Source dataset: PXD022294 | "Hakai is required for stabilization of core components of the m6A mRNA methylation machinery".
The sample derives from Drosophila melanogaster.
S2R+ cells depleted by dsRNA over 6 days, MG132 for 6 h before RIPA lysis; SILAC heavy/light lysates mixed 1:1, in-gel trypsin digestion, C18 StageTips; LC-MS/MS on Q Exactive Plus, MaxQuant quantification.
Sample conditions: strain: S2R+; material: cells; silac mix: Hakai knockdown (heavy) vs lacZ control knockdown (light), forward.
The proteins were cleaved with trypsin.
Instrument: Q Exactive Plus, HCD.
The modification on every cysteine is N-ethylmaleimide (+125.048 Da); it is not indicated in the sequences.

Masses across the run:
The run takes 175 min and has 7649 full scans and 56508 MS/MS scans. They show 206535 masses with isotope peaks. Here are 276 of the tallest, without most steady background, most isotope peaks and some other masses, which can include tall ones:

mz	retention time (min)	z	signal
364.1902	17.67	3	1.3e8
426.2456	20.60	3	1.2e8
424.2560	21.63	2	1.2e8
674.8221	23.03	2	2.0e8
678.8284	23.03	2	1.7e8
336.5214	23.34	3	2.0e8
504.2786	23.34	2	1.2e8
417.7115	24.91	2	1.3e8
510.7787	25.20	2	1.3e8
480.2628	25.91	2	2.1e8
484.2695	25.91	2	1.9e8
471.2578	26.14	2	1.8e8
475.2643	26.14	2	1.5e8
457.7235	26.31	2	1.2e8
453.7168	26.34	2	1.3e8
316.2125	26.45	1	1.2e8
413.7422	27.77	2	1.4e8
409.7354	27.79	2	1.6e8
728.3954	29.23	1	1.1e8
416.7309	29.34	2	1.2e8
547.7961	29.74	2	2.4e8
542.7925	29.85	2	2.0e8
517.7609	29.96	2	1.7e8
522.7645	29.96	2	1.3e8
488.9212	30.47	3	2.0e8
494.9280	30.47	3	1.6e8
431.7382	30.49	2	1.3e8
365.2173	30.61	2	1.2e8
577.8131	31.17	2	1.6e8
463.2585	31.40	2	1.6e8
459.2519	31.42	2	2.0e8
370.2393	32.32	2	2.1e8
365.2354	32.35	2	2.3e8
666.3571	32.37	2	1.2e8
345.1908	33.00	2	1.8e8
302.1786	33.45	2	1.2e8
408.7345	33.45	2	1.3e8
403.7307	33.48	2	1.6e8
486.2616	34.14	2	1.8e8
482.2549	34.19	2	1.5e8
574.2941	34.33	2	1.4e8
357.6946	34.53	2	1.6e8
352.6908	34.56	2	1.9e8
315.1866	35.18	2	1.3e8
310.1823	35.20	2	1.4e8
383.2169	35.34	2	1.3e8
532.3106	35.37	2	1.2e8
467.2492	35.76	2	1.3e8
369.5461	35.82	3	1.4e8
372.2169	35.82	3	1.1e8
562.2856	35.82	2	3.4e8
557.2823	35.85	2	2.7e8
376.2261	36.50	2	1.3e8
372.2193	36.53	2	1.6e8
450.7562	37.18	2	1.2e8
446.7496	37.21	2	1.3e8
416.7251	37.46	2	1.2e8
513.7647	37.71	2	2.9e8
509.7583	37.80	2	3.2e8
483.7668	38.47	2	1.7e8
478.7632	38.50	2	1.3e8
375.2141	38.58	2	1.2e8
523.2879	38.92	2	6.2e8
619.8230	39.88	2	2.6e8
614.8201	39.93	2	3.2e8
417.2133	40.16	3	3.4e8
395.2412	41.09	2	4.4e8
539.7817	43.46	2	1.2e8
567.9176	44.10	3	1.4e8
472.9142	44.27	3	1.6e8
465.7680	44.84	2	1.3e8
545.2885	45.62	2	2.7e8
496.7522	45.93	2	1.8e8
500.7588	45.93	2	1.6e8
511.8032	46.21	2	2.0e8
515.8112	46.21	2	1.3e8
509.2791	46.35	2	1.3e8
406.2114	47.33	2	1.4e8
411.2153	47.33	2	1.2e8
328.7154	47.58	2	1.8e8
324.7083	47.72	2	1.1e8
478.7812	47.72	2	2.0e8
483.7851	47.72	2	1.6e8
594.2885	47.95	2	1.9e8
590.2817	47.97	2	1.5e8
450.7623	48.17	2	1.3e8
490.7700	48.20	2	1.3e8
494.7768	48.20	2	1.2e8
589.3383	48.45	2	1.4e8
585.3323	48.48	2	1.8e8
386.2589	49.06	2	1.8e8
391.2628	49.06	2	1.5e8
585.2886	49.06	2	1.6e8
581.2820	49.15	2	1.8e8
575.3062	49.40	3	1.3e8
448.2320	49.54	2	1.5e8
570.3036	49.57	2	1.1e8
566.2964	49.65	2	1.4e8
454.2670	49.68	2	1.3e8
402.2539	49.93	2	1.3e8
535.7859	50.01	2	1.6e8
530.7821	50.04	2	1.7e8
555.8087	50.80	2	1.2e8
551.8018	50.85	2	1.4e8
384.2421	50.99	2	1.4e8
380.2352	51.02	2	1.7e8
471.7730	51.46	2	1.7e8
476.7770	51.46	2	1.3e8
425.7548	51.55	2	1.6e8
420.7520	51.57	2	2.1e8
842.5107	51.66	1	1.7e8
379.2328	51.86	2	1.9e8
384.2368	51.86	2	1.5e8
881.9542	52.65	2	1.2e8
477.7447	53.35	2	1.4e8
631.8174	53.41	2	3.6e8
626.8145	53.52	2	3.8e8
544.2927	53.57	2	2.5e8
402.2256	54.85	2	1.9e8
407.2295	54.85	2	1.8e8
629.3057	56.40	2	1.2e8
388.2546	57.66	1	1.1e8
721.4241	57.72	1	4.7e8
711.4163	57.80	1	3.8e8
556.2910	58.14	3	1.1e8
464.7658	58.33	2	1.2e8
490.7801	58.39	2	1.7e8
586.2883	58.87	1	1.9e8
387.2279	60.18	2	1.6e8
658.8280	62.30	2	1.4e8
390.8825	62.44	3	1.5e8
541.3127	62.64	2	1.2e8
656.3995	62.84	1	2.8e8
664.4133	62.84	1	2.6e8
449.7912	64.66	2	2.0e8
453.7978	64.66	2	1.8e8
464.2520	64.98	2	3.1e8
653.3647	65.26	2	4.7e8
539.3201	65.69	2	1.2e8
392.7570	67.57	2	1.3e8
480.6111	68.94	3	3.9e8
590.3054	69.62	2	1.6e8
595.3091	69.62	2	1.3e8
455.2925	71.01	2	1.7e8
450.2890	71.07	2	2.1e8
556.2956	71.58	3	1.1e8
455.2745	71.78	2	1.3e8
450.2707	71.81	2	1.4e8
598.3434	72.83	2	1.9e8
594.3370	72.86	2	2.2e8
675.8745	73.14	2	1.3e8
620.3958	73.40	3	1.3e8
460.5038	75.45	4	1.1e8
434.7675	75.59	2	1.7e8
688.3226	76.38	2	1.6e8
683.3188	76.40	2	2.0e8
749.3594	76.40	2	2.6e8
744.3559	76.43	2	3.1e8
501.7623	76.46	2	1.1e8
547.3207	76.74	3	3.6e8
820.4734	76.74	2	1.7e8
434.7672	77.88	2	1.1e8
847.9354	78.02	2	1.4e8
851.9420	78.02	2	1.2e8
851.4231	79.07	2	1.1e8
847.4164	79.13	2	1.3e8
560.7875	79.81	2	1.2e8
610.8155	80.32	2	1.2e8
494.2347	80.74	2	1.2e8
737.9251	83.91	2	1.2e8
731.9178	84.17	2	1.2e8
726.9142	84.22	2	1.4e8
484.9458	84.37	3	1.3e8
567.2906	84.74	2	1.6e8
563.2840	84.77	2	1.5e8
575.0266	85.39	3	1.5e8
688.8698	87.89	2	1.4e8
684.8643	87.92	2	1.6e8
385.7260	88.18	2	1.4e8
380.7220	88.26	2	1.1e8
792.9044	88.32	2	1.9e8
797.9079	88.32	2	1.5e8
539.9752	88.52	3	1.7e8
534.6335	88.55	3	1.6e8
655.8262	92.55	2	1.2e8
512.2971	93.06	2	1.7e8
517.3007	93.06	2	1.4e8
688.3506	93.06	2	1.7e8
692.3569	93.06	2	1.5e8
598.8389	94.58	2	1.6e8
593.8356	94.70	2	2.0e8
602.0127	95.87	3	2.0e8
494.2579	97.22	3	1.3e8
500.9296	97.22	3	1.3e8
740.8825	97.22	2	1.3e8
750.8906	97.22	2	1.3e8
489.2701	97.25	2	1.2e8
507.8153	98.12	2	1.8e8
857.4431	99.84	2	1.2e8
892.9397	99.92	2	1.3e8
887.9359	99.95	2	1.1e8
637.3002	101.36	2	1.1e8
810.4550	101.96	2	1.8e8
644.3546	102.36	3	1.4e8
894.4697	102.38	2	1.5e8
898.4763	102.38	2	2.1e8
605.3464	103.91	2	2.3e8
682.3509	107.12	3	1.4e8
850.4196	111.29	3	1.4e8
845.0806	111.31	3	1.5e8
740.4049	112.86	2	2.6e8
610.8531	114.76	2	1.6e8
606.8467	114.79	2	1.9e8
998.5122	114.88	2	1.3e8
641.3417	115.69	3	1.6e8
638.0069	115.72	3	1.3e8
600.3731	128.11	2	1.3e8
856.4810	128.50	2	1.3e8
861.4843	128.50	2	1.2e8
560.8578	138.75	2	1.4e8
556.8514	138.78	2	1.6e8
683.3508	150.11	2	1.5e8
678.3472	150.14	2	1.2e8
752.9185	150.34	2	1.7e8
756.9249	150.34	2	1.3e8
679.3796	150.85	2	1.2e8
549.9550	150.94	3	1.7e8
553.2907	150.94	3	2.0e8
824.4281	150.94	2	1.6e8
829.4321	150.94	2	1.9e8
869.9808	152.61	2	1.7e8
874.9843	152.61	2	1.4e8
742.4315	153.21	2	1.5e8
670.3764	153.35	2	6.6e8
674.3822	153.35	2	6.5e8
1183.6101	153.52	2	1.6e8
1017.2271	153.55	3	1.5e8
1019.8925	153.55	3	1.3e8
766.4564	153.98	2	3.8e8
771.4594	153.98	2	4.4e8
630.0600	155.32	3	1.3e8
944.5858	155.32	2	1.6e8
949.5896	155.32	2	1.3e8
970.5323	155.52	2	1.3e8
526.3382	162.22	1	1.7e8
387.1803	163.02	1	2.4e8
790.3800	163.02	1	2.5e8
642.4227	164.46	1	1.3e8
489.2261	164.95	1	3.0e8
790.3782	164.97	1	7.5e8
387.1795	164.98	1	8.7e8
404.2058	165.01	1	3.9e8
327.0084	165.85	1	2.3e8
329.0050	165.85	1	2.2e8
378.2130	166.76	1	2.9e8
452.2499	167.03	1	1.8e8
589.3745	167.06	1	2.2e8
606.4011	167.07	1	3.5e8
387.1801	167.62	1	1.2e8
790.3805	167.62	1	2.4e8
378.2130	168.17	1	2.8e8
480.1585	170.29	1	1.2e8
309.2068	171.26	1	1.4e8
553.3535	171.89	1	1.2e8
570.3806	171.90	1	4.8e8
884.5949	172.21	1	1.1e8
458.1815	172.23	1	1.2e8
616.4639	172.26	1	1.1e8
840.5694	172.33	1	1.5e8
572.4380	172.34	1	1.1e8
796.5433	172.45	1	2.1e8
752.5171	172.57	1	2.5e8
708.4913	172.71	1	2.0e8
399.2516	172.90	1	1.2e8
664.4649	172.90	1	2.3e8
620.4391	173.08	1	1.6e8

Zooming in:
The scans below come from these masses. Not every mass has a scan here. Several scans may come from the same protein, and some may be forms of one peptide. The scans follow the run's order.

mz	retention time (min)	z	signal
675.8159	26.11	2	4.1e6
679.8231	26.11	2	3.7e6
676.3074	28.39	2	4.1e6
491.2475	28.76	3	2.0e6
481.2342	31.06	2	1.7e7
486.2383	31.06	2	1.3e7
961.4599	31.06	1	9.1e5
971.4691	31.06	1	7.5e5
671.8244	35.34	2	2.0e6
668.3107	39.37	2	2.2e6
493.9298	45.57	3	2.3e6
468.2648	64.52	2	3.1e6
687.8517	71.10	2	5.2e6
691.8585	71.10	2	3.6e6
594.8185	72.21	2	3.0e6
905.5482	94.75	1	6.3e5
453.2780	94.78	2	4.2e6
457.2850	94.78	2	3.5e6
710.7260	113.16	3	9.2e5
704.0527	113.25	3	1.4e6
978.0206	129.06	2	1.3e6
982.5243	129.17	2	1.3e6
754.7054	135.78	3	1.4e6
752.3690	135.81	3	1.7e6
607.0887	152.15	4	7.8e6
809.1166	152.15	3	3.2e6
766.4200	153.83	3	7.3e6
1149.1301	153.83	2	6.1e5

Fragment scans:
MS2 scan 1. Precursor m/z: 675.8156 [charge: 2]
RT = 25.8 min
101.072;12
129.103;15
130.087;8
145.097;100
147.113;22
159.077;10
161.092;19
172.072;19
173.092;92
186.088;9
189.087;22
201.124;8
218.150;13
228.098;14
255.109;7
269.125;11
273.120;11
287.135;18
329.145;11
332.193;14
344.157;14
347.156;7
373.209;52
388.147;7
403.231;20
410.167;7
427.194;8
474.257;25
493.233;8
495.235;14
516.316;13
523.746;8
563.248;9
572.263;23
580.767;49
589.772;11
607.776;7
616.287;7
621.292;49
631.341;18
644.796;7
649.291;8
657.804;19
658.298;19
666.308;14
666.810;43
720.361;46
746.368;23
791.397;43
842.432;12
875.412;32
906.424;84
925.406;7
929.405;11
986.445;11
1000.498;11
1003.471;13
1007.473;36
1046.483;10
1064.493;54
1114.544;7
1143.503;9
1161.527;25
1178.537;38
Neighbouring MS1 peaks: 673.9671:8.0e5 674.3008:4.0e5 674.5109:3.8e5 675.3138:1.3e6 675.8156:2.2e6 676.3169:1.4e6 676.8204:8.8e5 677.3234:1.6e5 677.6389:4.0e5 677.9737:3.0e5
Interpreted peaks: [(129.103, "y1-H2O"), (130.087, "y1-NH3"), (145.097, "a2"), (147.113, "y1"), (159.077, "int(GT)"), (172.072, "int(NG)"), (173.092, "b2"), (186.088, "int(AN)"), (255.109, "int(NGT-H2O)"), (269.125, "b3-H2O"), (273.120, "int(NGT)"), (287.135, "b3"), (344.157, "b4"), (373.209, "y3"), (388.147, "int(NGTD)"), (427.194, "b5-H2O"), (474.257, "y4"), (495.235, "y9-H2O++"), (523.746, "y10-H2O++"), (580.767, "y11-H2O++"), (589.772, "y11++"), (616.287, "y12-H2O++"), (621.292, "y5"), (666.810, "parent-H2O++"), (720.361, "y6"), (791.397, "y7"), (842.432, "y8-CH4SO"), (906.424, "y8"), (1000.498, "y10-CH4SO"), (1007.473, "y9"), (1046.483, "y10-H2O"), (1064.493, "y10"), (1114.544, "y11-CH4SO"), (1178.537, "y11")]
Best candidate: TANGTDAVM[Oxidation]TPEK [0.99]

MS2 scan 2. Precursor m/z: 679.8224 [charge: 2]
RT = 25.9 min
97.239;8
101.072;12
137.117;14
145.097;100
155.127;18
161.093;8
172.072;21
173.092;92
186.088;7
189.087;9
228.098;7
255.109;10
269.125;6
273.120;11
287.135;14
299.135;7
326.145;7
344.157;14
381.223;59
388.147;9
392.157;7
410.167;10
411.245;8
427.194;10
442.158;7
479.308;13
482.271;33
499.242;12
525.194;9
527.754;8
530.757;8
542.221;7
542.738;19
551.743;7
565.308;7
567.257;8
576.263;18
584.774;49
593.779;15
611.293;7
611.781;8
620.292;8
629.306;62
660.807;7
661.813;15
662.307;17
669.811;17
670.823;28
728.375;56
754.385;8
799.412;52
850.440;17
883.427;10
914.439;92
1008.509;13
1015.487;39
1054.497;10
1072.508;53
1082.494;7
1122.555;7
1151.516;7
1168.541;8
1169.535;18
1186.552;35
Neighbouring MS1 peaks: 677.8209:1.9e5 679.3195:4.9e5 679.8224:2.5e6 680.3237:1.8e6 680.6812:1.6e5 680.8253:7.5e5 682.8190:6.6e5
Against scan 1, the neutral mass is about 8.01 Da heavier. Shared peaks include that scan's b2, b3 and b4. Moved by the same mass: that scan's y1 to 155.127, y3 to 381.223, y4 to 482.271, y5 to 629.306, y6 to 728.375.
Interpreted peaks: [(137.117, "y1-H2O"), (145.097, "a2"), (155.127, "y1"), (172.072, "int(NG)"), (173.092, "b2"), (186.088, "int(AN)"), (255.109, "int(NGT-H2O)"), (269.125, "b3-H2O"), (273.120, "int(NGT)"), (287.135, "b3"), (326.145, "b4-H2O"), (344.157, "b4"), (381.223, "y3"), (388.147, "int(NGTD)"), (427.194, "b5-H2O"), (482.271, "y4"), (499.242, "y9-H2O++"), (527.754, "y10-H2O++"), (542.221, "b6-H2O"), (565.308, "y5-CH4SO"), (584.774, "y11-H2O++"), (593.779, "y11++"), (611.293, "y5-H2O"), (620.292, "y12-H2O++"), (629.306, "y5"), (670.823, "parent-H2O++"), (728.375, "y6"), (799.412, "y7"), (850.440, "y8-CH4SO"), (914.439, "y8"), (1008.509, "y10-CH4SO"), (1015.487, "y9"), (1054.497, "y10-H2O"), (1072.508, "y10"), (1122.555, "y11-CH4SO"), (1168.541, "y11-H2O"), (1169.535, "y11-NH3"), (1186.552, "y11")]
Best candidate: TANGTDAVM[Oxidation]TPEK[Label:13C(6)15N(2)] [0.99]

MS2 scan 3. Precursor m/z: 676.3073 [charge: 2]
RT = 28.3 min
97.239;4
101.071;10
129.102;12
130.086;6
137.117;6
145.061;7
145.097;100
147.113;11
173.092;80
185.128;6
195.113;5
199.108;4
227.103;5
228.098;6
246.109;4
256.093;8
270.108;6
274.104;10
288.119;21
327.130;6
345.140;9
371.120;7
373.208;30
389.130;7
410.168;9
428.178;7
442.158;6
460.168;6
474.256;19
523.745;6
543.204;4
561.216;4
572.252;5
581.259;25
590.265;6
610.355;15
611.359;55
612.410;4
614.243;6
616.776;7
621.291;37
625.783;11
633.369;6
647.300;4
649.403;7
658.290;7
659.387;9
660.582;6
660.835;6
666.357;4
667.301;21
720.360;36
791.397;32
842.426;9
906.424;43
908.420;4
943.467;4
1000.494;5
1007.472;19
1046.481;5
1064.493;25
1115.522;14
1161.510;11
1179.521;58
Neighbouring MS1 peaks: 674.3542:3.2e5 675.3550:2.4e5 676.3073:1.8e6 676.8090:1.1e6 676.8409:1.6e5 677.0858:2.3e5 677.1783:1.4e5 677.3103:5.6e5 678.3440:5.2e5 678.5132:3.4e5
Relative to scan 1, this peptide measures about 0.98 Da heavier. The peaks in common include that scan's y3, y4, y5, y6, y7, y8, y9 and y10. Shifted by that mass, divided by the ion's charge: scan 1's b3 to 288.119, b4 to 345.140, y11 to 1179.521, y11++ to 590.265.
Interpreted peaks: [(129.102, "y1-H2O"), (130.086, "y1-NH3"), (145.097, "a2"), (147.113, "y1"), (173.092, "b2"), (199.108, "int(TP)"), (227.103, "int(PE)"), (256.093, "int(N[Deamidated]GT-H2O)"), (270.108, "b3-H2O"), (274.104, "int(N[Deamidated]GT)"), (288.119, "b3"), (327.130, "b4-H2O"), (345.140, "b4"), (373.208, "y3"), (389.130, "int(N[Deamidated]GTD)"), (428.178, "b5-H2O"), (474.256, "y4"), (523.745, "y10-H2O++"), (543.204, "b6-H2O"), (561.216, "b6"), (581.259, "y11-H2O++"), (590.265, "y11++"), (614.243, "b7-H2O"), (616.776, "y12-H2O++"), (621.291, "y5"), (625.783, "y12++"), (667.301, "parent-H2O++"), (720.360, "y6"), (791.397, "y7"), (842.426, "y8-CH4SO"), (906.424, "y8"), (1000.494, "y10-CH4SO"), (1007.472, "y9"), (1046.481, "y10-H2O"), (1064.493, "y10"), (1115.522, "y11-CH4SO"), (1161.510, "y11-H2O"), (1179.521, "y11")]
Best candidate: TAN[Deamidated]GTDAVM[Oxidation]TPEK [0.99]

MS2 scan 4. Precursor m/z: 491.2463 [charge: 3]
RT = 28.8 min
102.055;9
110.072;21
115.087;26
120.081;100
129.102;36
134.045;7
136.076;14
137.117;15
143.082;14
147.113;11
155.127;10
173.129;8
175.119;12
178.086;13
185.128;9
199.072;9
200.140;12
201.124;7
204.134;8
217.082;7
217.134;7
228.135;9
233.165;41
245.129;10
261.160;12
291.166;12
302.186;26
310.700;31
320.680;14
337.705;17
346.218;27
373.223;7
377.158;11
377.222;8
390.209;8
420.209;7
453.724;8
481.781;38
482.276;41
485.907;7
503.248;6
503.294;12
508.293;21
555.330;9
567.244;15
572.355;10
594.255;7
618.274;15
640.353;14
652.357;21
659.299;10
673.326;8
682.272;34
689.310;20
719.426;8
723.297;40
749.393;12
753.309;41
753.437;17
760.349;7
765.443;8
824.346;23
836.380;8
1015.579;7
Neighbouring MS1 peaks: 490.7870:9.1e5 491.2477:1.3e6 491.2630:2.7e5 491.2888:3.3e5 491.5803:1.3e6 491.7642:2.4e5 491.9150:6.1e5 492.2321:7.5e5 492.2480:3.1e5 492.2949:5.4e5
Interpreted peaks: [(102.055, "imm. E"), (120.081, "imm. F"), (129.102, "b2++"), (147.113, "y1"), (204.134, "y2"), (291.166, "y3"), (373.223, "int(KPF)"), (377.158, "y7++"), (420.209, "y4"), (503.248, "y5-CH4SO"), (567.244, "y5"), (618.274, "y6-CH4SO"), (682.272, "y6"), (689.310, "y7-CH4SO"), (719.426, "b6"), (753.309, "y7"), (760.349, "y8-CH4SO"), (824.346, "y8")]
Best candidate: KKPFFAADM[Oxidation]ESGK [0.99]

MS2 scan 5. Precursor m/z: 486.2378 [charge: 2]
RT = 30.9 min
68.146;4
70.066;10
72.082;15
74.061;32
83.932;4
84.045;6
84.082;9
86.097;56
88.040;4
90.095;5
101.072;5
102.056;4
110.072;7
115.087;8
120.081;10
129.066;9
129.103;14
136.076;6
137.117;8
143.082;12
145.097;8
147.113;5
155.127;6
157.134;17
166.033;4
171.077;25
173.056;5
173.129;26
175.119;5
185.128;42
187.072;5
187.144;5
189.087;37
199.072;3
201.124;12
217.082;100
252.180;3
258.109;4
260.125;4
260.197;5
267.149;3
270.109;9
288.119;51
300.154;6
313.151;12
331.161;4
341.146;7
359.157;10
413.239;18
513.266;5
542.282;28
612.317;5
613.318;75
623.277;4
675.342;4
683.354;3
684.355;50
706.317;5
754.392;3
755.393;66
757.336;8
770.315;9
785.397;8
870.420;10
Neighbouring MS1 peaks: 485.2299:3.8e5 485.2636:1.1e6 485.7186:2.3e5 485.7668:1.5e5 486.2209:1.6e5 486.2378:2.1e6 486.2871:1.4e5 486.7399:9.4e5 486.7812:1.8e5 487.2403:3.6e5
Interpreted peaks: [(74.061, "a1"), (84.045, "imm. E-H2O"), (86.097, "imm. L/I"), (88.040, "imm. D"), (102.056, "imm. E"), (115.087, "int(AA-CO)"), (143.082, "int(AA)"), (185.128, "y1"), (187.072, "int(DA)"), (189.087, "a2"), (199.072, "b2-H2O"), (217.082, "b2"), (258.109, "int(DAA)"), (260.125, "a3"), (270.109, "b3-H2O"), (288.119, "b3"), (300.154, "y2"), (331.161, "a4"), (341.146, "b4-H2O"), (359.157, "b4"), (413.239, "y3"), (542.282, "y4"), (613.318, "y5"), (684.355, "y6"), (755.393, "y7"), (870.420, "y8")]
Best candidate: TDAAAELDR[Label:13C(6)15N(4)] [0.99]

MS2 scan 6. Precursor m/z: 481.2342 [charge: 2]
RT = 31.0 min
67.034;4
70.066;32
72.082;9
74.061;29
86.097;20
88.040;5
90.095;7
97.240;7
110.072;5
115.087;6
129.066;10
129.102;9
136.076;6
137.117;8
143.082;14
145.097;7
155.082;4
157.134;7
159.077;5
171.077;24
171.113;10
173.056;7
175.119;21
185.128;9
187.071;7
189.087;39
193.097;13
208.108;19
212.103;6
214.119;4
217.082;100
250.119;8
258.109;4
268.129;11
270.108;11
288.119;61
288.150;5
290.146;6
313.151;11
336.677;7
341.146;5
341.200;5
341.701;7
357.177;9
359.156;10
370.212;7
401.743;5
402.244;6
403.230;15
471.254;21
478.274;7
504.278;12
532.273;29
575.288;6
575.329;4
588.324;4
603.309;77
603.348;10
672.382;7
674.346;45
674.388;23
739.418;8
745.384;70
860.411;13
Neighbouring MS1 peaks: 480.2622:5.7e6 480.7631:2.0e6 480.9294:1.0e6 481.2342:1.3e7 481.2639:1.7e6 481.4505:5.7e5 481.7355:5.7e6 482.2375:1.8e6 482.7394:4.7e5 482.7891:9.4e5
Against scan 5, the neutral mass is about 10.01 Da lighter. The peaks in common include scan 5's b2, b3 and b4. Shifted by that mass: that scan's y1 to 175.119, y2 to 290.146, y3 to 403.230, y4 to 532.273, y5 to 603.309.
Interpreted peaks: [(74.061, "a1"), (86.097, "imm. L/I"), (88.040, "imm. D"), (115.087, "int(AA-CO)"), (143.082, "int(AA)"), (159.077, "int(DA-CO)"), (175.119, "y1"), (187.071, "int(DA)"), (189.087, "a2"), (214.119, "int(AAA)"), (217.082, "b2"), (258.109, "int(DAA)"), (270.108, "b3-H2O"), (288.119, "b3"), (290.146, "y2"), (341.146, "b4-H2O"), (359.156, "b4"), (403.230, "y3"), (532.273, "y4"), (603.309, "y5"), (674.346, "y6"), (745.384, "y7"), (860.411, "y8")]
Best candidate: TDAAAELDR [0.99]

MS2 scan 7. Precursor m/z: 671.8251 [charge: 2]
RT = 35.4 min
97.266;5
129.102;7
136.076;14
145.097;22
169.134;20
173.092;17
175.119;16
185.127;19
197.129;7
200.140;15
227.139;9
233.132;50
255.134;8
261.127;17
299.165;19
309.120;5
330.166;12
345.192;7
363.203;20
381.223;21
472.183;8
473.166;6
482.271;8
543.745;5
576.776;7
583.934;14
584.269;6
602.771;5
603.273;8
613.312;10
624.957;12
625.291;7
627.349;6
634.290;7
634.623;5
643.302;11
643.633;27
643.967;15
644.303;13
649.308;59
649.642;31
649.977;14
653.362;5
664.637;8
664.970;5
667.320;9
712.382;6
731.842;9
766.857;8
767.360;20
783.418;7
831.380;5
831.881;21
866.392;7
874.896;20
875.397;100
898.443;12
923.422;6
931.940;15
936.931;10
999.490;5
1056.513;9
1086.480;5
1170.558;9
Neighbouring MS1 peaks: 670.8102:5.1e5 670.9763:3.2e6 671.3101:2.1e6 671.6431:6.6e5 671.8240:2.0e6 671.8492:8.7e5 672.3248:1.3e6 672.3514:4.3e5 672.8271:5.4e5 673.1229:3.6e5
Against scan 2, this peptide measures about 15.99 Da lighter. Recurring here: that scan's b2, y3 and y4. Shifted by that mass: that scan's y5 to 613.312, y6 to 712.382, y7 to 783.418, y8 to 898.443, y9 to 999.490.
Interpreted peaks: [(145.097, "a2"), (173.092, "b2"), (381.223, "y3"), (482.271, "y4"), (576.776, "y11-H2O++"), (613.312, "y5"), (712.382, "y6"), (783.418, "y7"), (898.443, "y8"), (999.490, "y9"), (1056.513, "y10"), (1170.558, "y11")]
Best candidate: TANGTDAVMTPEK[Label:13C(6)15N(2)] [0.99]

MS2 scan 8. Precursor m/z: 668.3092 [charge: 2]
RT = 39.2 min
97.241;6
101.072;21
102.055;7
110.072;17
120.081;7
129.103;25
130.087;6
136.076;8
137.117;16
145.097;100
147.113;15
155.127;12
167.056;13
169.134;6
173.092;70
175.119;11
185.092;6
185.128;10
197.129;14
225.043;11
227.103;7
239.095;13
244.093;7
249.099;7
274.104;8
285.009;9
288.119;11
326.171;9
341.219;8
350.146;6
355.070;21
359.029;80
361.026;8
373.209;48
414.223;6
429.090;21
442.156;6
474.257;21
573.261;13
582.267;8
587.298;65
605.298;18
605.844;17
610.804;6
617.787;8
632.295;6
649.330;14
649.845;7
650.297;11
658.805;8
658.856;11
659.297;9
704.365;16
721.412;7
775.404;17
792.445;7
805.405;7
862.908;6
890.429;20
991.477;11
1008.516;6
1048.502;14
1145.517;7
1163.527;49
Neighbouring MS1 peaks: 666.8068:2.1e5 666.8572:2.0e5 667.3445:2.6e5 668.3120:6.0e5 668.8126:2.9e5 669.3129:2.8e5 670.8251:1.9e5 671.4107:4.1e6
Compared with scan 3, this peptide measures about 16.00 Da lighter. Shared peaks include scan 3's b2, b3, y1, y3 and y4. Moved by the same mass: that scan's y5 to 605.298, y6 to 704.365, y7 to 775.404, y8 to 890.429, y9 to 991.477.
Interpreted peaks: [(102.055, "imm. E"), (129.103, "y1-H2O"), (130.087, "y1-NH3"), (145.097, "a2"), (147.113, "y1"), (173.092, "b2"), (227.103, "int(PE)"), (244.093, "int(AN[Deamidated]G)"), (274.104, "int(N[Deamidated]GT)"), (288.119, "b3"), (373.209, "y3"), (474.257, "y4"), (573.261, "y11-H2O++"), (582.267, "y11++"), (605.298, "y5"), (617.787, "y12++"), (704.365, "y6"), (775.404, "y7"), (890.429, "y8"), (991.477, "y9"), (1048.502, "y10"), (1145.517, "y11-H2O"), (1163.527, "y11")]
Best candidate: TAN[Deamidated]GTDAVMTPEK [0.99]

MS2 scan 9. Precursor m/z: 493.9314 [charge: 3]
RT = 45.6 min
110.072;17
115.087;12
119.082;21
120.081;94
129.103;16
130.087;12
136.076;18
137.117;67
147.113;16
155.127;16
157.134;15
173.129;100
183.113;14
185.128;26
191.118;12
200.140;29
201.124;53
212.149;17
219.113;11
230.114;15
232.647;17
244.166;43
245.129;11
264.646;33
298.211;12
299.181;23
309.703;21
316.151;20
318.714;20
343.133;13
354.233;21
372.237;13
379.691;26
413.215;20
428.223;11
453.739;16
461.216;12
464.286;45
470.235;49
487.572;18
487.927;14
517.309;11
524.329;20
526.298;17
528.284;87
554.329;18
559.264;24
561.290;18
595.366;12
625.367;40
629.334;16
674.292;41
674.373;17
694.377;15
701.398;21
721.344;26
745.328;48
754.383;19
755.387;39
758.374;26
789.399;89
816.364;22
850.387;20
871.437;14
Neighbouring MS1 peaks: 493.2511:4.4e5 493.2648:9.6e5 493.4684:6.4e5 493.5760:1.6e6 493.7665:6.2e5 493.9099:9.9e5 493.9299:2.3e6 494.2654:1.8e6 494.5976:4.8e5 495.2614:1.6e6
Interpreted peaks: [(120.081, "imm. F"), (137.117, "b2++"), (155.127, "y1"), (212.149, "y2"), (299.181, "y3"), (428.223, "y4"), (487.927, "parent-H2O+++"), (559.264, "y5"), (674.292, "y6"), (745.328, "y7"), (816.364, "y8")]
Best candidate: K[Label:13C(6)15N(2)]K[Label:13C(6)15N(2)]PFFAADMESGK[Label:13C(6)15N(2)] [0.99]

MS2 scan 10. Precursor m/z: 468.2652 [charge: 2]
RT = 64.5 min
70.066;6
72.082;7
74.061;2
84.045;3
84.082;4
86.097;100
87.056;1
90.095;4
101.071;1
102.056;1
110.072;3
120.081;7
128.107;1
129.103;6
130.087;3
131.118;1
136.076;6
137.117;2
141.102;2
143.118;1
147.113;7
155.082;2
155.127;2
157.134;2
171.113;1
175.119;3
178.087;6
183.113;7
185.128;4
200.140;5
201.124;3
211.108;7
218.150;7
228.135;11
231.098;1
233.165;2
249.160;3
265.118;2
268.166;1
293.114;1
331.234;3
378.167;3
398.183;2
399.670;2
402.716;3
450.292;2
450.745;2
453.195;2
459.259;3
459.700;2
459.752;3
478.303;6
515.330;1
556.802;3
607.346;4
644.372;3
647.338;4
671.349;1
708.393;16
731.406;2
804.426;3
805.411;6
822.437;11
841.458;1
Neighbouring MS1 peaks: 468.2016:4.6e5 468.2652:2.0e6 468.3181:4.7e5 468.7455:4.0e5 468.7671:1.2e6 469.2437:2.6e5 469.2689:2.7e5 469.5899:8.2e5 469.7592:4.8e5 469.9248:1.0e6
Interpreted peaks: [(84.045, "imm. E-H2O"), (84.082, "imm. K-NH3"), (86.097, "imm. L/I"), (102.056, "imm. E"), (120.081, "imm. F"), (129.103, "y1-H2O"), (130.087, "y1-NH3"), (143.118, "a1"), (147.113, "y1"), (171.113, "b1"), (200.140, "y2-H2O"), (201.124, "y2-NH3"), (218.150, "y2"), (459.259, "parent-H2O++"), (459.752, "parent-NH3++"), (607.346, "y5")]
Best candidate: [Acetyl]-KASLFEAK [0.35]

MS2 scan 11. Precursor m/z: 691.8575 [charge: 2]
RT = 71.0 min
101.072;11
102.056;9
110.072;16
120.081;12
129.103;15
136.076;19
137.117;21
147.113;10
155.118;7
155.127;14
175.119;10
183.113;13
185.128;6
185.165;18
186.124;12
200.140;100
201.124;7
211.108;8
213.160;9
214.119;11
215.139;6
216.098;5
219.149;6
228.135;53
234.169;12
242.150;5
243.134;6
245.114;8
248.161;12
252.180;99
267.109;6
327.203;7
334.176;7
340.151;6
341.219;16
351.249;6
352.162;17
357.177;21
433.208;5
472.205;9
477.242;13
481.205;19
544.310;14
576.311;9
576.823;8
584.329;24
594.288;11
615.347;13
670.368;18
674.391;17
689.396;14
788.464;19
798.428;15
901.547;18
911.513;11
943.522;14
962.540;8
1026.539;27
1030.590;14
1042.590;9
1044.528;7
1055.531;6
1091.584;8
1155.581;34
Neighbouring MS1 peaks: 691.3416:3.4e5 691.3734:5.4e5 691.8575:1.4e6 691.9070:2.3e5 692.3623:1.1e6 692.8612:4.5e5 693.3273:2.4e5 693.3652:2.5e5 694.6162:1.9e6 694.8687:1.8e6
Interpreted peaks: [(101.072, "imm. Q"), (102.056, "imm. E"), (137.117, "y1-H2O"), (155.127, "y1"), (200.140, "a2"), (211.108, "b2-NH3"), (215.139, "int(LE-CO)"), (228.135, "b2"), (234.169, "y2-H2O"), (242.150, "int(LQ)"), (243.134, "int(LE)"), (252.180, "y2"), (340.151, "b3-NH3"), (351.249, "y3"), (357.177, "b3"), (472.205, "b4"), (670.368, "y6"), (798.428, "y7"), (911.513, "y8"), (962.540, "y9-CH4SO"), (1026.539, "y9"), (1091.584, "y10-CH4SO"), (1155.581, "y10")]
Best candidate: NLEDLQTM[Oxidation]AVPK[Label:13C(6)15N(2)] [0.99]

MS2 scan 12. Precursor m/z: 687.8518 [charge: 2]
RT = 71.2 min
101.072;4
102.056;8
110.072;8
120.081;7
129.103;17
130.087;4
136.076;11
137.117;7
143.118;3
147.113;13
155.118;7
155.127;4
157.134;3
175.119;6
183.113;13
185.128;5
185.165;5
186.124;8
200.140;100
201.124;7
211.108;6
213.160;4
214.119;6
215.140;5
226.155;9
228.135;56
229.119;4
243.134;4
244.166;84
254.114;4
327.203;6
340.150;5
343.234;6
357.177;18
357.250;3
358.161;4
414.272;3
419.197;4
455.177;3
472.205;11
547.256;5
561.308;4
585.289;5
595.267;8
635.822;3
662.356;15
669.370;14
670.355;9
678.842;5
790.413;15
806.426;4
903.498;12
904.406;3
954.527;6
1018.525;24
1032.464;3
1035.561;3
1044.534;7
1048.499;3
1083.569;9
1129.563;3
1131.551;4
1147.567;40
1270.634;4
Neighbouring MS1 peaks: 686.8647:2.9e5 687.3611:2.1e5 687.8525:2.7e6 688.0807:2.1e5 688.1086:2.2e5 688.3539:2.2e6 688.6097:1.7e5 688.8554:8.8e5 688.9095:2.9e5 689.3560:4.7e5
Relative to scan 11, the neutral mass is about 8.01 Da lighter. The peaks in common include that scan's b2, b3 and b4. Shifted by that mass: that scan's y1 to 147.113, y2 to 244.166, y3 to 343.234, y6 to 662.356, y7 to 790.413.
Interpreted peaks: [(101.072, "imm. Q"), (102.056, "imm. E"), (129.103, "y1-H2O"), (130.087, "y1-NH3"), (147.113, "y1"), (200.140, "a2"), (201.124, "int(DL-CO)"), (211.108, "b2-NH3"), (215.140, "int(LE-CO)"), (226.155, "y2-H2O"), (228.135, "b2"), (229.119, "int(DL)"), (243.134, "int(LE)"), (244.166, "y2"), (340.150, "b3-NH3"), (343.234, "y3"), (357.177, "b3"), (358.161, "int(LED)"), (414.272, "y4"), (419.197, "int(TM[Oxidation]AV)"), (455.177, "b4-NH3"), (472.205, "b4"), (561.308, "y5"), (585.289, "b5"), (662.356, "y6"), (678.842, "parent-H2O++"), (790.413, "y7"), (903.498, "y8"), (954.527, "y9-CH4SO"), (1018.525, "y9"), (1032.464, "b9"), (1083.569, "y10-CH4SO"), (1129.563, "y10-H2O"), (1147.567, "y10")]
Best candidate: NLEDLQTM[Oxidation]AVPK [0.99]

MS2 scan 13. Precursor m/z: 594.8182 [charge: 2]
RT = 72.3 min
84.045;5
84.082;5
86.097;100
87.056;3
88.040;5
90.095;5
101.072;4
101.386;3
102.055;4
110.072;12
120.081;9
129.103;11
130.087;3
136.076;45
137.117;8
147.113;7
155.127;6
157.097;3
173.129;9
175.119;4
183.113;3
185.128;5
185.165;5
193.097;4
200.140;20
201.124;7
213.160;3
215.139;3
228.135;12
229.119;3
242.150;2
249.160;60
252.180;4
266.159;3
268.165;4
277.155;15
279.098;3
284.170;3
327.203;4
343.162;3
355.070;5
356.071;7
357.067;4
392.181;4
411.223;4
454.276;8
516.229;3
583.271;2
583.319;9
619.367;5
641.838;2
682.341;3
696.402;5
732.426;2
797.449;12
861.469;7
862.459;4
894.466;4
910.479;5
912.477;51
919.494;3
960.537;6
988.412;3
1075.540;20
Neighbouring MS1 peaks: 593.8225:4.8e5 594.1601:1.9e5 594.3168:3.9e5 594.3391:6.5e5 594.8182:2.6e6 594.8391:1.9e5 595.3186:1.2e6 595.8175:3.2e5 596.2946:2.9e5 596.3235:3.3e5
Interpreted peaks: [(84.045, "imm. E-H2O"), (86.097, "imm. L/I"), (88.040, "imm. D"), (102.055, "imm. E"), (136.076, "imm. Y"), (137.117, "y1-H2O"), (155.127, "y1"), (215.139, "int(TI)"), (249.160, "a2"), (266.159, "y2-H2O"), (277.155, "b2"), (279.098, "int(YD)"), (284.170, "y2"), (392.181, "b3"), (454.276, "y4"), (583.319, "y5"), (696.402, "y6"), (797.449, "y7"), (894.466, "y8-H2O"), (912.477, "y8"), (1075.540, "y9")]
Best candidate: IYDTIEGIEK[Label:13C(6)15N(2)] [0.99]

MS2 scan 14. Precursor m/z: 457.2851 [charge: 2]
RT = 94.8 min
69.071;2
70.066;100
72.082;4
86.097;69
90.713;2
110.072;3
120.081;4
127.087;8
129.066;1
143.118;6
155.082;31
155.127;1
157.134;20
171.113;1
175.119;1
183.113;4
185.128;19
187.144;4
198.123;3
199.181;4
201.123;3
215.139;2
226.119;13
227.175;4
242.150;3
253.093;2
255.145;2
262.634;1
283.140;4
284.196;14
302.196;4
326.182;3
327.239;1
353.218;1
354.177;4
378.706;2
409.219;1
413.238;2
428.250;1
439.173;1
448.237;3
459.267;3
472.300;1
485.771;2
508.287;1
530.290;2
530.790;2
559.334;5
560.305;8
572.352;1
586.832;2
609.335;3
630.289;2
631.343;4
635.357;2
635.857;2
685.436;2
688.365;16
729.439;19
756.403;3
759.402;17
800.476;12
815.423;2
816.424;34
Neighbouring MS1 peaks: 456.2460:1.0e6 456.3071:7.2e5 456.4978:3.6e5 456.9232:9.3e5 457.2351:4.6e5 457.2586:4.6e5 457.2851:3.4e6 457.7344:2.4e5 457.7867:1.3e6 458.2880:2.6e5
Interpreted peaks: [(86.097, "imm. L/I"), (120.081, "imm. F"), (155.127, "y1"), (157.134, "a2"), (185.128, "b2"), (242.150, "b3"), (302.196, "y2"), (472.300, "y4"), (559.334, "y5"), (729.439, "y7"), (800.476, "y8")]
Best candidate: IAGISGIFK[Label:13C(6)15N(2)] [0.99]

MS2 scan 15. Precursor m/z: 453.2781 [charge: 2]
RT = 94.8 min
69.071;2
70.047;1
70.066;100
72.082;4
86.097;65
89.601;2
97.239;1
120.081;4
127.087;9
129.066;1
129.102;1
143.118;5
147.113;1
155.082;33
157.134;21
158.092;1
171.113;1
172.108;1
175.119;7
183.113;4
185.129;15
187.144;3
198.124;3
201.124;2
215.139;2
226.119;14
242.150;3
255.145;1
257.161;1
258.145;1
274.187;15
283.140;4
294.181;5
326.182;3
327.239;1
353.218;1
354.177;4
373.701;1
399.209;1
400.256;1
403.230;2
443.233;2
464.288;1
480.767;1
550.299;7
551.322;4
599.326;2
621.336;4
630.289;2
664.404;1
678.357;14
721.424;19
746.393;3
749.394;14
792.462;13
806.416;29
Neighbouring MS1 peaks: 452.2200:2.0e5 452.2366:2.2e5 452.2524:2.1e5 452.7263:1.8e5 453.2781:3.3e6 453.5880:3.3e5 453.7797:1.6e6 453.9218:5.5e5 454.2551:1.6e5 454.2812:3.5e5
Compared with scan 14, the neutral mass is about 8.01 Da lighter. The peaks in common include that scan's b2 and b3. Shifted by that mass: that scan's y1 to 147.113, y2 to 294.181, y4 to 464.288, y5 to 551.322, y7 to 721.424.
Interpreted peaks: [(86.097, "imm. L/I"), (120.081, "imm. F"), (129.102, "y1-H2O"), (147.113, "y1"), (157.134, "a2"), (185.129, "b2"), (242.150, "b3"), (258.145, "int(GIS)"), (294.181, "y2"), (464.288, "y4"), (551.322, "y5"), (664.404, "y6"), (721.424, "y7"), (792.462, "y8")]
Best candidate: IAGISGIFK [0.99]

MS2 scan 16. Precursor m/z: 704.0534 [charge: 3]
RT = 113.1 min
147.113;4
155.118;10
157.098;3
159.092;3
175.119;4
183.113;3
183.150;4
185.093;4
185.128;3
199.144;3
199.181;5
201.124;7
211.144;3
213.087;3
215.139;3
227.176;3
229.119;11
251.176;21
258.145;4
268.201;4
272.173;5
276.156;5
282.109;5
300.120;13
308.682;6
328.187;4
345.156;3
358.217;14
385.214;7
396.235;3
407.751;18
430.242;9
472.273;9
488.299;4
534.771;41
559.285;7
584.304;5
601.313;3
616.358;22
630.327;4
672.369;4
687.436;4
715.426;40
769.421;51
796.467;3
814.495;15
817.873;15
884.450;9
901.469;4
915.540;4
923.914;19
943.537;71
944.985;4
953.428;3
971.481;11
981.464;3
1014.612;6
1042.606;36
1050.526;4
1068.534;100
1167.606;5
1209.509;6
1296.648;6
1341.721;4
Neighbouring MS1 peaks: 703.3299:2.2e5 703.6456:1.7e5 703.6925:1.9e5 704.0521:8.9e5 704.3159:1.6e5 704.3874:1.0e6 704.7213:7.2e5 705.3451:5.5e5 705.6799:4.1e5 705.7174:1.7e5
Interpreted peaks: [(157.098, "int(PS-CO)"), (175.119, "y1"), (183.150, "int(PI-CO)"), (185.093, "int(PS)"), (199.144, "int(VV)"), (201.124, "int(VE-CO)"), (211.144, "int(PI)"), (213.087, "int(DP)"), (229.119, "int(VE)"), (272.173, "y2"), (282.109, "int(PSD-H2O)"), (300.120, "int(PSD)"), (308.682, "b5++"), (328.187, "int(VVE)"), (358.217, "b6++"), (385.214, "y7++"), (407.751, "b7++"), (430.242, "y4"), (472.273, "b8++"), (488.299, "b4"), (534.771, "y10++"), (559.285, "y5"), (584.304, "y11++"), (616.358, "b5"), (672.369, "y6"), (687.436, "a6"), (715.426, "b6"), (769.421, "y7"), (814.495, "b7"), (884.450, "y8"), (915.540, "a8"), (943.537, "b8"), (971.481, "y9"), (1014.612, "a9"), (1042.606, "b9"), (1050.526, "y10-H2O"), (1068.534, "y10"), (1167.606, "y11"), (1296.648, "y12"), (1341.721, "b12")]
Best candidate: RAFLQVVEVPSDPIEGTPR [0.99]

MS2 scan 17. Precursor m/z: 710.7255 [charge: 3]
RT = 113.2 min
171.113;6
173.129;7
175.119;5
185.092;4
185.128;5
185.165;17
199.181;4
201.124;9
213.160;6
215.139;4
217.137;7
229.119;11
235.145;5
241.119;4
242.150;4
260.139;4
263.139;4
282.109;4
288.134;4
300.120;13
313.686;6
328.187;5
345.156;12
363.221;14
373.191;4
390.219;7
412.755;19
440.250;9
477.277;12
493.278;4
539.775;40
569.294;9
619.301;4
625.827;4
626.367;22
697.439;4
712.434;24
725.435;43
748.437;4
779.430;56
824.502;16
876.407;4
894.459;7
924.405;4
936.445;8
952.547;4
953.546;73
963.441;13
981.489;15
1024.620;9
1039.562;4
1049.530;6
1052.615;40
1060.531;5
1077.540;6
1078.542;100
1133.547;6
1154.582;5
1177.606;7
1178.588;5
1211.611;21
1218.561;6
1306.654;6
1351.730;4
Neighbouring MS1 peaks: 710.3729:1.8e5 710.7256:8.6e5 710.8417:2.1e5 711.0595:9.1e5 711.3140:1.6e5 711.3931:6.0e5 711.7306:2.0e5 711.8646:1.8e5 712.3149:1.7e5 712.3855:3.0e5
Interpreted peaks: [(185.092, "int(PS)"), (185.128, "y1"), (201.124, "int(VE-CO)"), (229.119, "int(VE)"), (242.150, "int(LQ)"), (282.109, "int(PSD-H2O)"), (300.120, "int(PSD)"), (313.686, "b5++"), (328.187, "int(VVE)"), (363.221, "b6++"), (390.219, "y7++"), (412.755, "b7++"), (440.250, "y4"), (477.277, "b8++"), (539.775, "y10++"), (569.294, "y5"), (626.367, "b5"), (697.439, "a6"), (725.435, "b6"), (779.430, "y7"), (824.502, "b7"), (894.459, "y8"), (953.546, "b8"), (981.489, "y9"), (1024.620, "a9"), (1052.615, "b9"), (1060.531, "y10-H2O"), (1078.542, "y10"), (1177.606, "y11"), (1306.654, "y12"), (1351.730, "b12")]
Best candidate: R[Label:13C(6)15N(4)]AFLQVVEVPSDPIEGTPR[Label:13C(6)15N(4)] [0.99]

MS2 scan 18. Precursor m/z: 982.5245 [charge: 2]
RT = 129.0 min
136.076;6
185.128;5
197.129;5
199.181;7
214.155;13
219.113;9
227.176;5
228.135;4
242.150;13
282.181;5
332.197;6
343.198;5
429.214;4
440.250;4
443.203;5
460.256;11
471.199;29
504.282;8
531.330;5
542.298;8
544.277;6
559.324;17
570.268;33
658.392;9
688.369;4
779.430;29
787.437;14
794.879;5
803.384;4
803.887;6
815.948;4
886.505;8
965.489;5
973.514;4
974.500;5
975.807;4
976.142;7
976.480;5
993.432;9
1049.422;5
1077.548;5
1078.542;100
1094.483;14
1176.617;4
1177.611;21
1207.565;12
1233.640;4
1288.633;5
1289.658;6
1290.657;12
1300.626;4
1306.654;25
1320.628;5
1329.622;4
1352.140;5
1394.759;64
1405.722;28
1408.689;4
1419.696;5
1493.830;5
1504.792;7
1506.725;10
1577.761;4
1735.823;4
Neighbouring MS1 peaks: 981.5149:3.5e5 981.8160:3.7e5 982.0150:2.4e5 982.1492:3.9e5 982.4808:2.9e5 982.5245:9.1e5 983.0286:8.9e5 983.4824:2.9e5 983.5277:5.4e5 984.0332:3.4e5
Compared with scan 17, the neutral mass is about 166.12 Da lighter. Recurring here: scan 17's y1, y4, y7, y10, y11 and y12. Shifted by that mass: scan 17's b5 to 460.256 (b4 here), b6 to 559.324 (b5 here), b7 to 658.392 (b6 here), b8 to 787.437 (b7 here), b9 to 886.505 (b8 here).
Interpreted peaks: [(185.128, "y1"), (197.129, "int(VP)"), (214.155, "int(LQ-CO)"), (219.113, "b2"), (228.135, "int(QV)"), (242.150, "int(LQ)"), (282.181, "y2"), (332.197, "b3"), (440.250, "y4"), (460.256, "b4"), (531.330, "a5"), (542.298, "b5-NH3"), (559.324, "b5"), (658.392, "b6"), (779.430, "y7"), (787.437, "b7"), (886.505, "b8"), (973.514, "parent-H2O++"), (1078.542, "y10"), (1177.611, "y11"), (1288.633, "y12-H2O"), (1306.654, "y12"), (1405.722, "y13"), (1504.792, "y14")]
Best candidate: AFLQVVEVPSDPIEGTPR[Label:13C(6)15N(4)] [0.99]

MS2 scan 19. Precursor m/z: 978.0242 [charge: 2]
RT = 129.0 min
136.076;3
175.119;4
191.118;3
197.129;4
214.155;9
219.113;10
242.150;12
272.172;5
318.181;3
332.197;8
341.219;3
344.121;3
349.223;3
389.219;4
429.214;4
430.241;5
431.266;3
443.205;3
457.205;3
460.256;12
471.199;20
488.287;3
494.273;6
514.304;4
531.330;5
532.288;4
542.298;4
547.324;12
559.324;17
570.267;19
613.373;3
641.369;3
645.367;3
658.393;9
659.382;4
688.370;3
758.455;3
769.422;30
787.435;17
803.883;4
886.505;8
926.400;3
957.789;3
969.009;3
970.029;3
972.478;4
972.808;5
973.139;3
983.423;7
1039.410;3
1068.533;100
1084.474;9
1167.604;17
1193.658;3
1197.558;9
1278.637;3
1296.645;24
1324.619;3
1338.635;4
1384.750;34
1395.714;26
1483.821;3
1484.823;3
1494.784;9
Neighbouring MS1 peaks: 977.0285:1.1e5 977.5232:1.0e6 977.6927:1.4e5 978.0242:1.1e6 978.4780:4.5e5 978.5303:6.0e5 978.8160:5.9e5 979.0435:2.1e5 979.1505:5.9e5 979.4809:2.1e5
Interpreted peaks: [(175.119, "y1"), (191.118, "a2"), (197.129, "int(VP)"), (214.155, "int(LQ-CO)"), (219.113, "b2"), (242.150, "int(LQ)"), (272.172, "y2"), (332.197, "b3"), (341.219, "int(LQV)"), (389.219, "int(FLQ)"), (430.241, "y4"), (460.256, "b4"), (488.287, "int(FLQV)"), (531.330, "a5"), (542.298, "b5-NH3"), (559.324, "b5"), (641.369, "b6-NH3"), (658.393, "b6"), (769.422, "y7"), (787.435, "b7"), (886.505, "b8"), (969.009, "parent-NH3++"), (1068.533, "y10"), (1167.604, "y11"), (1278.637, "y12-H2O"), (1296.645, "y12"), (1395.714, "y13"), (1494.784, "y14")]
Best candidate: AFLQVVEVPSDPIEGTPR isolated at M+1 [0.99]

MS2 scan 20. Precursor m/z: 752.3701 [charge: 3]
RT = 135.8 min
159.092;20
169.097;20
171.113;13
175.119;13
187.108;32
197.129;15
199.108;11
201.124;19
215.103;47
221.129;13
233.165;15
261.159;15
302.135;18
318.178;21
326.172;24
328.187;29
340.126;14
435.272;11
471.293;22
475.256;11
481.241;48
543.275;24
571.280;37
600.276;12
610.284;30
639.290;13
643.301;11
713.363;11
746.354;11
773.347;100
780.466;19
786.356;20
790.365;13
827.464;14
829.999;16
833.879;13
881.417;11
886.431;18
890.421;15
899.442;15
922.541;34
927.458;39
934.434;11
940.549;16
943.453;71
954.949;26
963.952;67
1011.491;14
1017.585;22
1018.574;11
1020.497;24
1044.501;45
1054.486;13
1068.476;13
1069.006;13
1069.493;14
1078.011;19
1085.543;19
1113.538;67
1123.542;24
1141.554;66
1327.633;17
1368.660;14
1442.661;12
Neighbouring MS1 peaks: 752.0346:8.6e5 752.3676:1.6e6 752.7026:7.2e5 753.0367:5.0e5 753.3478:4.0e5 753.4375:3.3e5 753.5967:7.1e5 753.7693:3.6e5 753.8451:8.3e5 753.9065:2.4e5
Interpreted peaks: [(159.092, "imm. W"), (171.113, "int(GI)"), (187.108, "a2"), (199.108, "int(PT)"), (201.124, "int(LS)"), (215.103, "b2"), (261.159, "y2"), (318.178, "y3"), (328.187, "b3"), (340.126, "int(SHD)"), (475.256, "b4"), (481.241, "y4"), (571.280, "y10++"), (610.284, "y5"), (746.354, "parent-NH3+++"), (773.347, "y6"), (790.365, "y13++"), (833.879, "y14++"), (881.417, "y15-H2O++"), (886.431, "y7"), (890.421, "y15++"), (927.458, "b8"), (943.453, "y8"), (954.949, "y16-H2O++"), (963.952, "y16++"), (1011.491, "y17-H2O++"), (1020.497, "y17++"), (1044.501, "y9"), (1054.486, "b18++"), (1069.006, "y18-H2O++"), (1069.493, "y18-NH3++"), (1078.011, "y18++"), (1085.543, "a9"), (1113.538, "b9"), (1123.542, "y10-H2O"), (1141.554, "y10"), (1327.633, "y11"), (1368.660, "b12"), (1442.661, "y12")]
Best candidate: VDIFLSHDWPTGIYEYGNK isolated at M+1 [0.99]

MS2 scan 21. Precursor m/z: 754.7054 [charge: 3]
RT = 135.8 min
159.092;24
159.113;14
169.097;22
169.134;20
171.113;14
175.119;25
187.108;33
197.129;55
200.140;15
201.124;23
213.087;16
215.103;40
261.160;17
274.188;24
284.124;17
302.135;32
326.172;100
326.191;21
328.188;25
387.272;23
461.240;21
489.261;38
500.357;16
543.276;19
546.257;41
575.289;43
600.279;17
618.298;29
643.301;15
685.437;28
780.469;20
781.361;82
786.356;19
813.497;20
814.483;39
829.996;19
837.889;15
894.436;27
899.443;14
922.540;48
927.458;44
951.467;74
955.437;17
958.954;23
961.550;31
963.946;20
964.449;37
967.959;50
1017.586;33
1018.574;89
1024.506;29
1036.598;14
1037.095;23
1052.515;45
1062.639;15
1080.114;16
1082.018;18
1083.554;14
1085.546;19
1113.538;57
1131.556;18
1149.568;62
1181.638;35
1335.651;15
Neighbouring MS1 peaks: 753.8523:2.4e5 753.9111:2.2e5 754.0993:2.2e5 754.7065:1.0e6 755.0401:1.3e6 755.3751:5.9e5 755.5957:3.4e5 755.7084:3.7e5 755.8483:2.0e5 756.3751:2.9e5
Interpreted peaks: [(159.092, "imm. W"), (171.113, "int(GI)"), (187.108, "a2"), (201.124, "int(LS)"), (215.103, "b2"), (261.160, "int(IF)"), (326.191, "y3"), (328.188, "b3"), (489.261, "y4"), (575.289, "y10++"), (618.298, "y5"), (781.361, "y6"), (837.889, "y14++"), (927.458, "b8"), (951.467, "y8"), (958.954, "y16-H2O++"), (967.959, "y16++"), (1024.506, "y17++"), (1052.515, "y9"), (1082.018, "y18++"), (1085.546, "a9"), (1113.538, "b9"), (1131.556, "y10-H2O"), (1149.568, "y10"), (1335.651, "y11")]
Best candidate: VDIFLSHDWPTGIYEYGNK[Label:13C(6)15N(2)] [0.99]

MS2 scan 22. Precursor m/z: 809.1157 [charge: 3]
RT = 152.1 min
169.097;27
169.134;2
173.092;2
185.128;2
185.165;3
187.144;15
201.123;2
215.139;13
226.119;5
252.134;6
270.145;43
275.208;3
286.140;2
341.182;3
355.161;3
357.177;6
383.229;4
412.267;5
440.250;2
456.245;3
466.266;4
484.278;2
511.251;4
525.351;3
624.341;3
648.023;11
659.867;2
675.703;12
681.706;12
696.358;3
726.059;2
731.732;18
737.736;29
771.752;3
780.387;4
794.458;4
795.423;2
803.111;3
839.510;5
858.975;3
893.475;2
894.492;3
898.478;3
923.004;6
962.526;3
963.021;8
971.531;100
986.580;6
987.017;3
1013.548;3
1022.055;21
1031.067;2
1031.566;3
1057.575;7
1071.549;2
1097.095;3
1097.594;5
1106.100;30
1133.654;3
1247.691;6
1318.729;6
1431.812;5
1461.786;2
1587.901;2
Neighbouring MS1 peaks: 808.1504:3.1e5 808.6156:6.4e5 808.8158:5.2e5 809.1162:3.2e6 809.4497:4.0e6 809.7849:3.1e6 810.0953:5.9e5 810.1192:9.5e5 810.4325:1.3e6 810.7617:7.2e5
Interpreted peaks: [(169.097, "int(PA)"), (173.092, "int(AT)"), (185.128, "int(LA)"), (187.144, "a2"), (201.123, "int(SL)"), (215.139, "b2"), (226.119, "int(PGA)"), (252.134, "int(TPA-H2O)"), (270.145, "int(TPA)"), (275.208, "y2"), (286.140, "int(EGV)"), (355.161, "int(PGAE)"), (357.177, "int(AEGV)"), (383.229, "b4"), (412.267, "y3"), (466.266, "b5-H2O"), (484.278, "b5"), (511.251, "int(PGAEGV)"), (525.351, "y4"), (659.867, "y11++"), (737.736, "y21+++"), (794.458, "y14++"), (803.111, "parent-H2O+++"), (839.510, "y7"), (858.975, "y15++"), (894.492, "y16++"), (923.004, "y17++"), (962.526, "y18-H2O++"), (963.021, "y18-NH3++"), (971.531, "y18++"), (986.580, "y8"), (1013.548, "y19-NH3++"), (1022.055, "y19++"), (1057.575, "y20++"), (1097.095, "y21-H2O++"), (1097.594, "y21-NH3++"), (1106.100, "y21++"), (1133.654, "y9"), (1247.691, "y10"), (1318.729, "y11"), (1431.812, "y12"), (1587.901, "y14")]
Best candidate: LTPATPGAEGVLANFFNSLLHKK [0.99]

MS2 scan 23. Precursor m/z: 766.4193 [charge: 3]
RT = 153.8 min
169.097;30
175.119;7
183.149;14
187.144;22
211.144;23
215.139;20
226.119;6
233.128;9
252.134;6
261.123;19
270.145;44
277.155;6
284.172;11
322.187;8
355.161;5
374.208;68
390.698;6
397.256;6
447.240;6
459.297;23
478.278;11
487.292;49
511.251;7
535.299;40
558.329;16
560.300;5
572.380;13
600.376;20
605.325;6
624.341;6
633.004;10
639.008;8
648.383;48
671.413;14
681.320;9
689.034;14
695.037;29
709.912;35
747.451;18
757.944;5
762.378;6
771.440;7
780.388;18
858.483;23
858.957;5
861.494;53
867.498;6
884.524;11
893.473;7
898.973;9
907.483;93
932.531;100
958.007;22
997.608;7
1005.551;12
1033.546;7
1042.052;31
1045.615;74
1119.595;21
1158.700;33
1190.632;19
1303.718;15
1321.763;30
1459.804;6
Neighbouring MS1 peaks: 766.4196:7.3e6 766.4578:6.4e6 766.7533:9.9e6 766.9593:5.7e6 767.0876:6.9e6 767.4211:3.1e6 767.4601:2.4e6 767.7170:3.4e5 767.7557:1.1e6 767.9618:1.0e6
Relative to scan 22, the neutral mass is about 128.09 Da lighter. Recurring here: scan 22's b2. Shifted by that mass: that scan's y3 to 284.172 (y2 here), y4 to 397.256 (y3 here), y8 to 858.483 (y7 here), y9 to 1005.551 (y8 here), y10 to 1119.595 (y9 here).
Interpreted peaks: [(187.144, "a2"), (215.139, "b2"), (226.119, "int(PGA)"), (252.134, "int(TPA-H2O)"), (270.145, "int(TPA)"), (284.172, "y2"), (355.161, "int(PGAE)"), (397.256, "y3"), (511.251, "int(PGAEGV)"), (560.300, "y9++"), (695.037, "y20+++"), (858.483, "y7"), (858.957, "y16++"), (898.973, "y17-NH3++"), (907.483, "y17++"), (958.007, "y18++"), (1005.551, "y8"), (1033.546, "y20-NH3++"), (1042.052, "y20++"), (1119.595, "y9"), (1190.632, "y10"), (1303.718, "y11"), (1459.804, "y13")]
Best candidate: LTPATPGAEGVLANFFNSLLHK [0.99]

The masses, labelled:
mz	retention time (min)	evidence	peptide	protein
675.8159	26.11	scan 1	TANGTDAVM[Oxidation]TPEK	Dlic
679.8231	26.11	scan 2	TANGTDAVM[Oxidation]TPEK[Label:13C(6)15N(2)]	Dlic
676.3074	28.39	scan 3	TAN[Deamidated]GTDAVM[Oxidation]TPEK	Dlic
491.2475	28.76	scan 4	KKPFFAADM[Oxidation]ESGK	ldbr
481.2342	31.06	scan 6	TDAAAELDR	Dlic
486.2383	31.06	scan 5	TDAAAELDR[Label:13C(6)15N(4)]	Dlic
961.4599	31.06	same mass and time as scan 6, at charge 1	TDAAAELDR	Dlic
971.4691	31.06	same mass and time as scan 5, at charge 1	TDAAAELDR[Label:13C(6)15N(4)]	Dlic
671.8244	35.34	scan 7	TANGTDAVMTPEK[Label:13C(6)15N(2)]	Dlic
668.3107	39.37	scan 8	TAN[Deamidated]GTDAVMTPEK	Dlic
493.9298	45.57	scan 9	K[Label:13C(6)15N(2)]K[Label:13C(6)15N(2)]PFFAADMESGK[Label:13C(6)15N(2)]	ldbr
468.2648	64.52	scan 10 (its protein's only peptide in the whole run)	[Acetyl]-KASLFEAK (only a guess)	IP07170p (Q059A7), if the peptide is right (rests on one peptide)
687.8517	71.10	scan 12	NLEDLQTM[Oxidation]AVPK	ldbr
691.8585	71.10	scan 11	NLEDLQTM[Oxidation]AVPK[Label:13C(6)15N(2)]	ldbr
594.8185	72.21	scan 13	IYDTIEGIEK[Label:13C(6)15N(2)]	ldbr
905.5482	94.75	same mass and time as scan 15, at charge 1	IAGISGIFK	ldbr
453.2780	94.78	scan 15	IAGISGIFK	ldbr
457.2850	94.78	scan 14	IAGISGIFK[Label:13C(6)15N(2)]	ldbr
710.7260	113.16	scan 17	R[Label:13C(6)15N(4)]AFLQVVEVPSDPIEGTPR[Label:13C(6)15N(4)]	ldbr
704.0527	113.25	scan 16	RAFLQVVEVPSDPIEGTPR	ldbr
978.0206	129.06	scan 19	AFLQVVEVPSDPIEGTPR isolated at M+1	ldbr
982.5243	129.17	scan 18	AFLQVVEVPSDPIEGTPR[Label:13C(6)15N(4)]	ldbr
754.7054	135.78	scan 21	VDIFLSHDWPTGIYEYGNK[Label:13C(6)15N(2)]	ldbr
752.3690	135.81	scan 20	VDIFLSHDWPTGIYEYGNK isolated at M+1	ldbr
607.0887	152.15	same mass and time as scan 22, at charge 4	LTPATPGAEGVLANFFNSLLHKK	Dlic
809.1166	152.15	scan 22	LTPATPGAEGVLANFFNSLLHKK	Dlic
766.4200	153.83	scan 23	LTPATPGAEGVLANFFNSLLHK	Dlic
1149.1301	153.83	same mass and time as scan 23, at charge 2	LTPATPGAEGVLANFFNSLLHK	Dlic

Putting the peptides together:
- Scans 1, 2, 3, 5, 6, 7, 8, 22 and 23: 4 peptides of Dynein light intermediate chain (Dlic, Q9VZ20). These scans cover residues 409-431, 452-464 and 469-477 of its 493 residues.
- Scans 4, 9, 11, 12, 13, 14, 15, 16, 17, 18, 19, 20 and 21: 7 peptides of Lariat debranching enzyme (ldbr, Q9VSD7). These scans cover residues 16-25, 45-56, 120-128, 168-186, 192-204 and 293-311 of its 534 residues.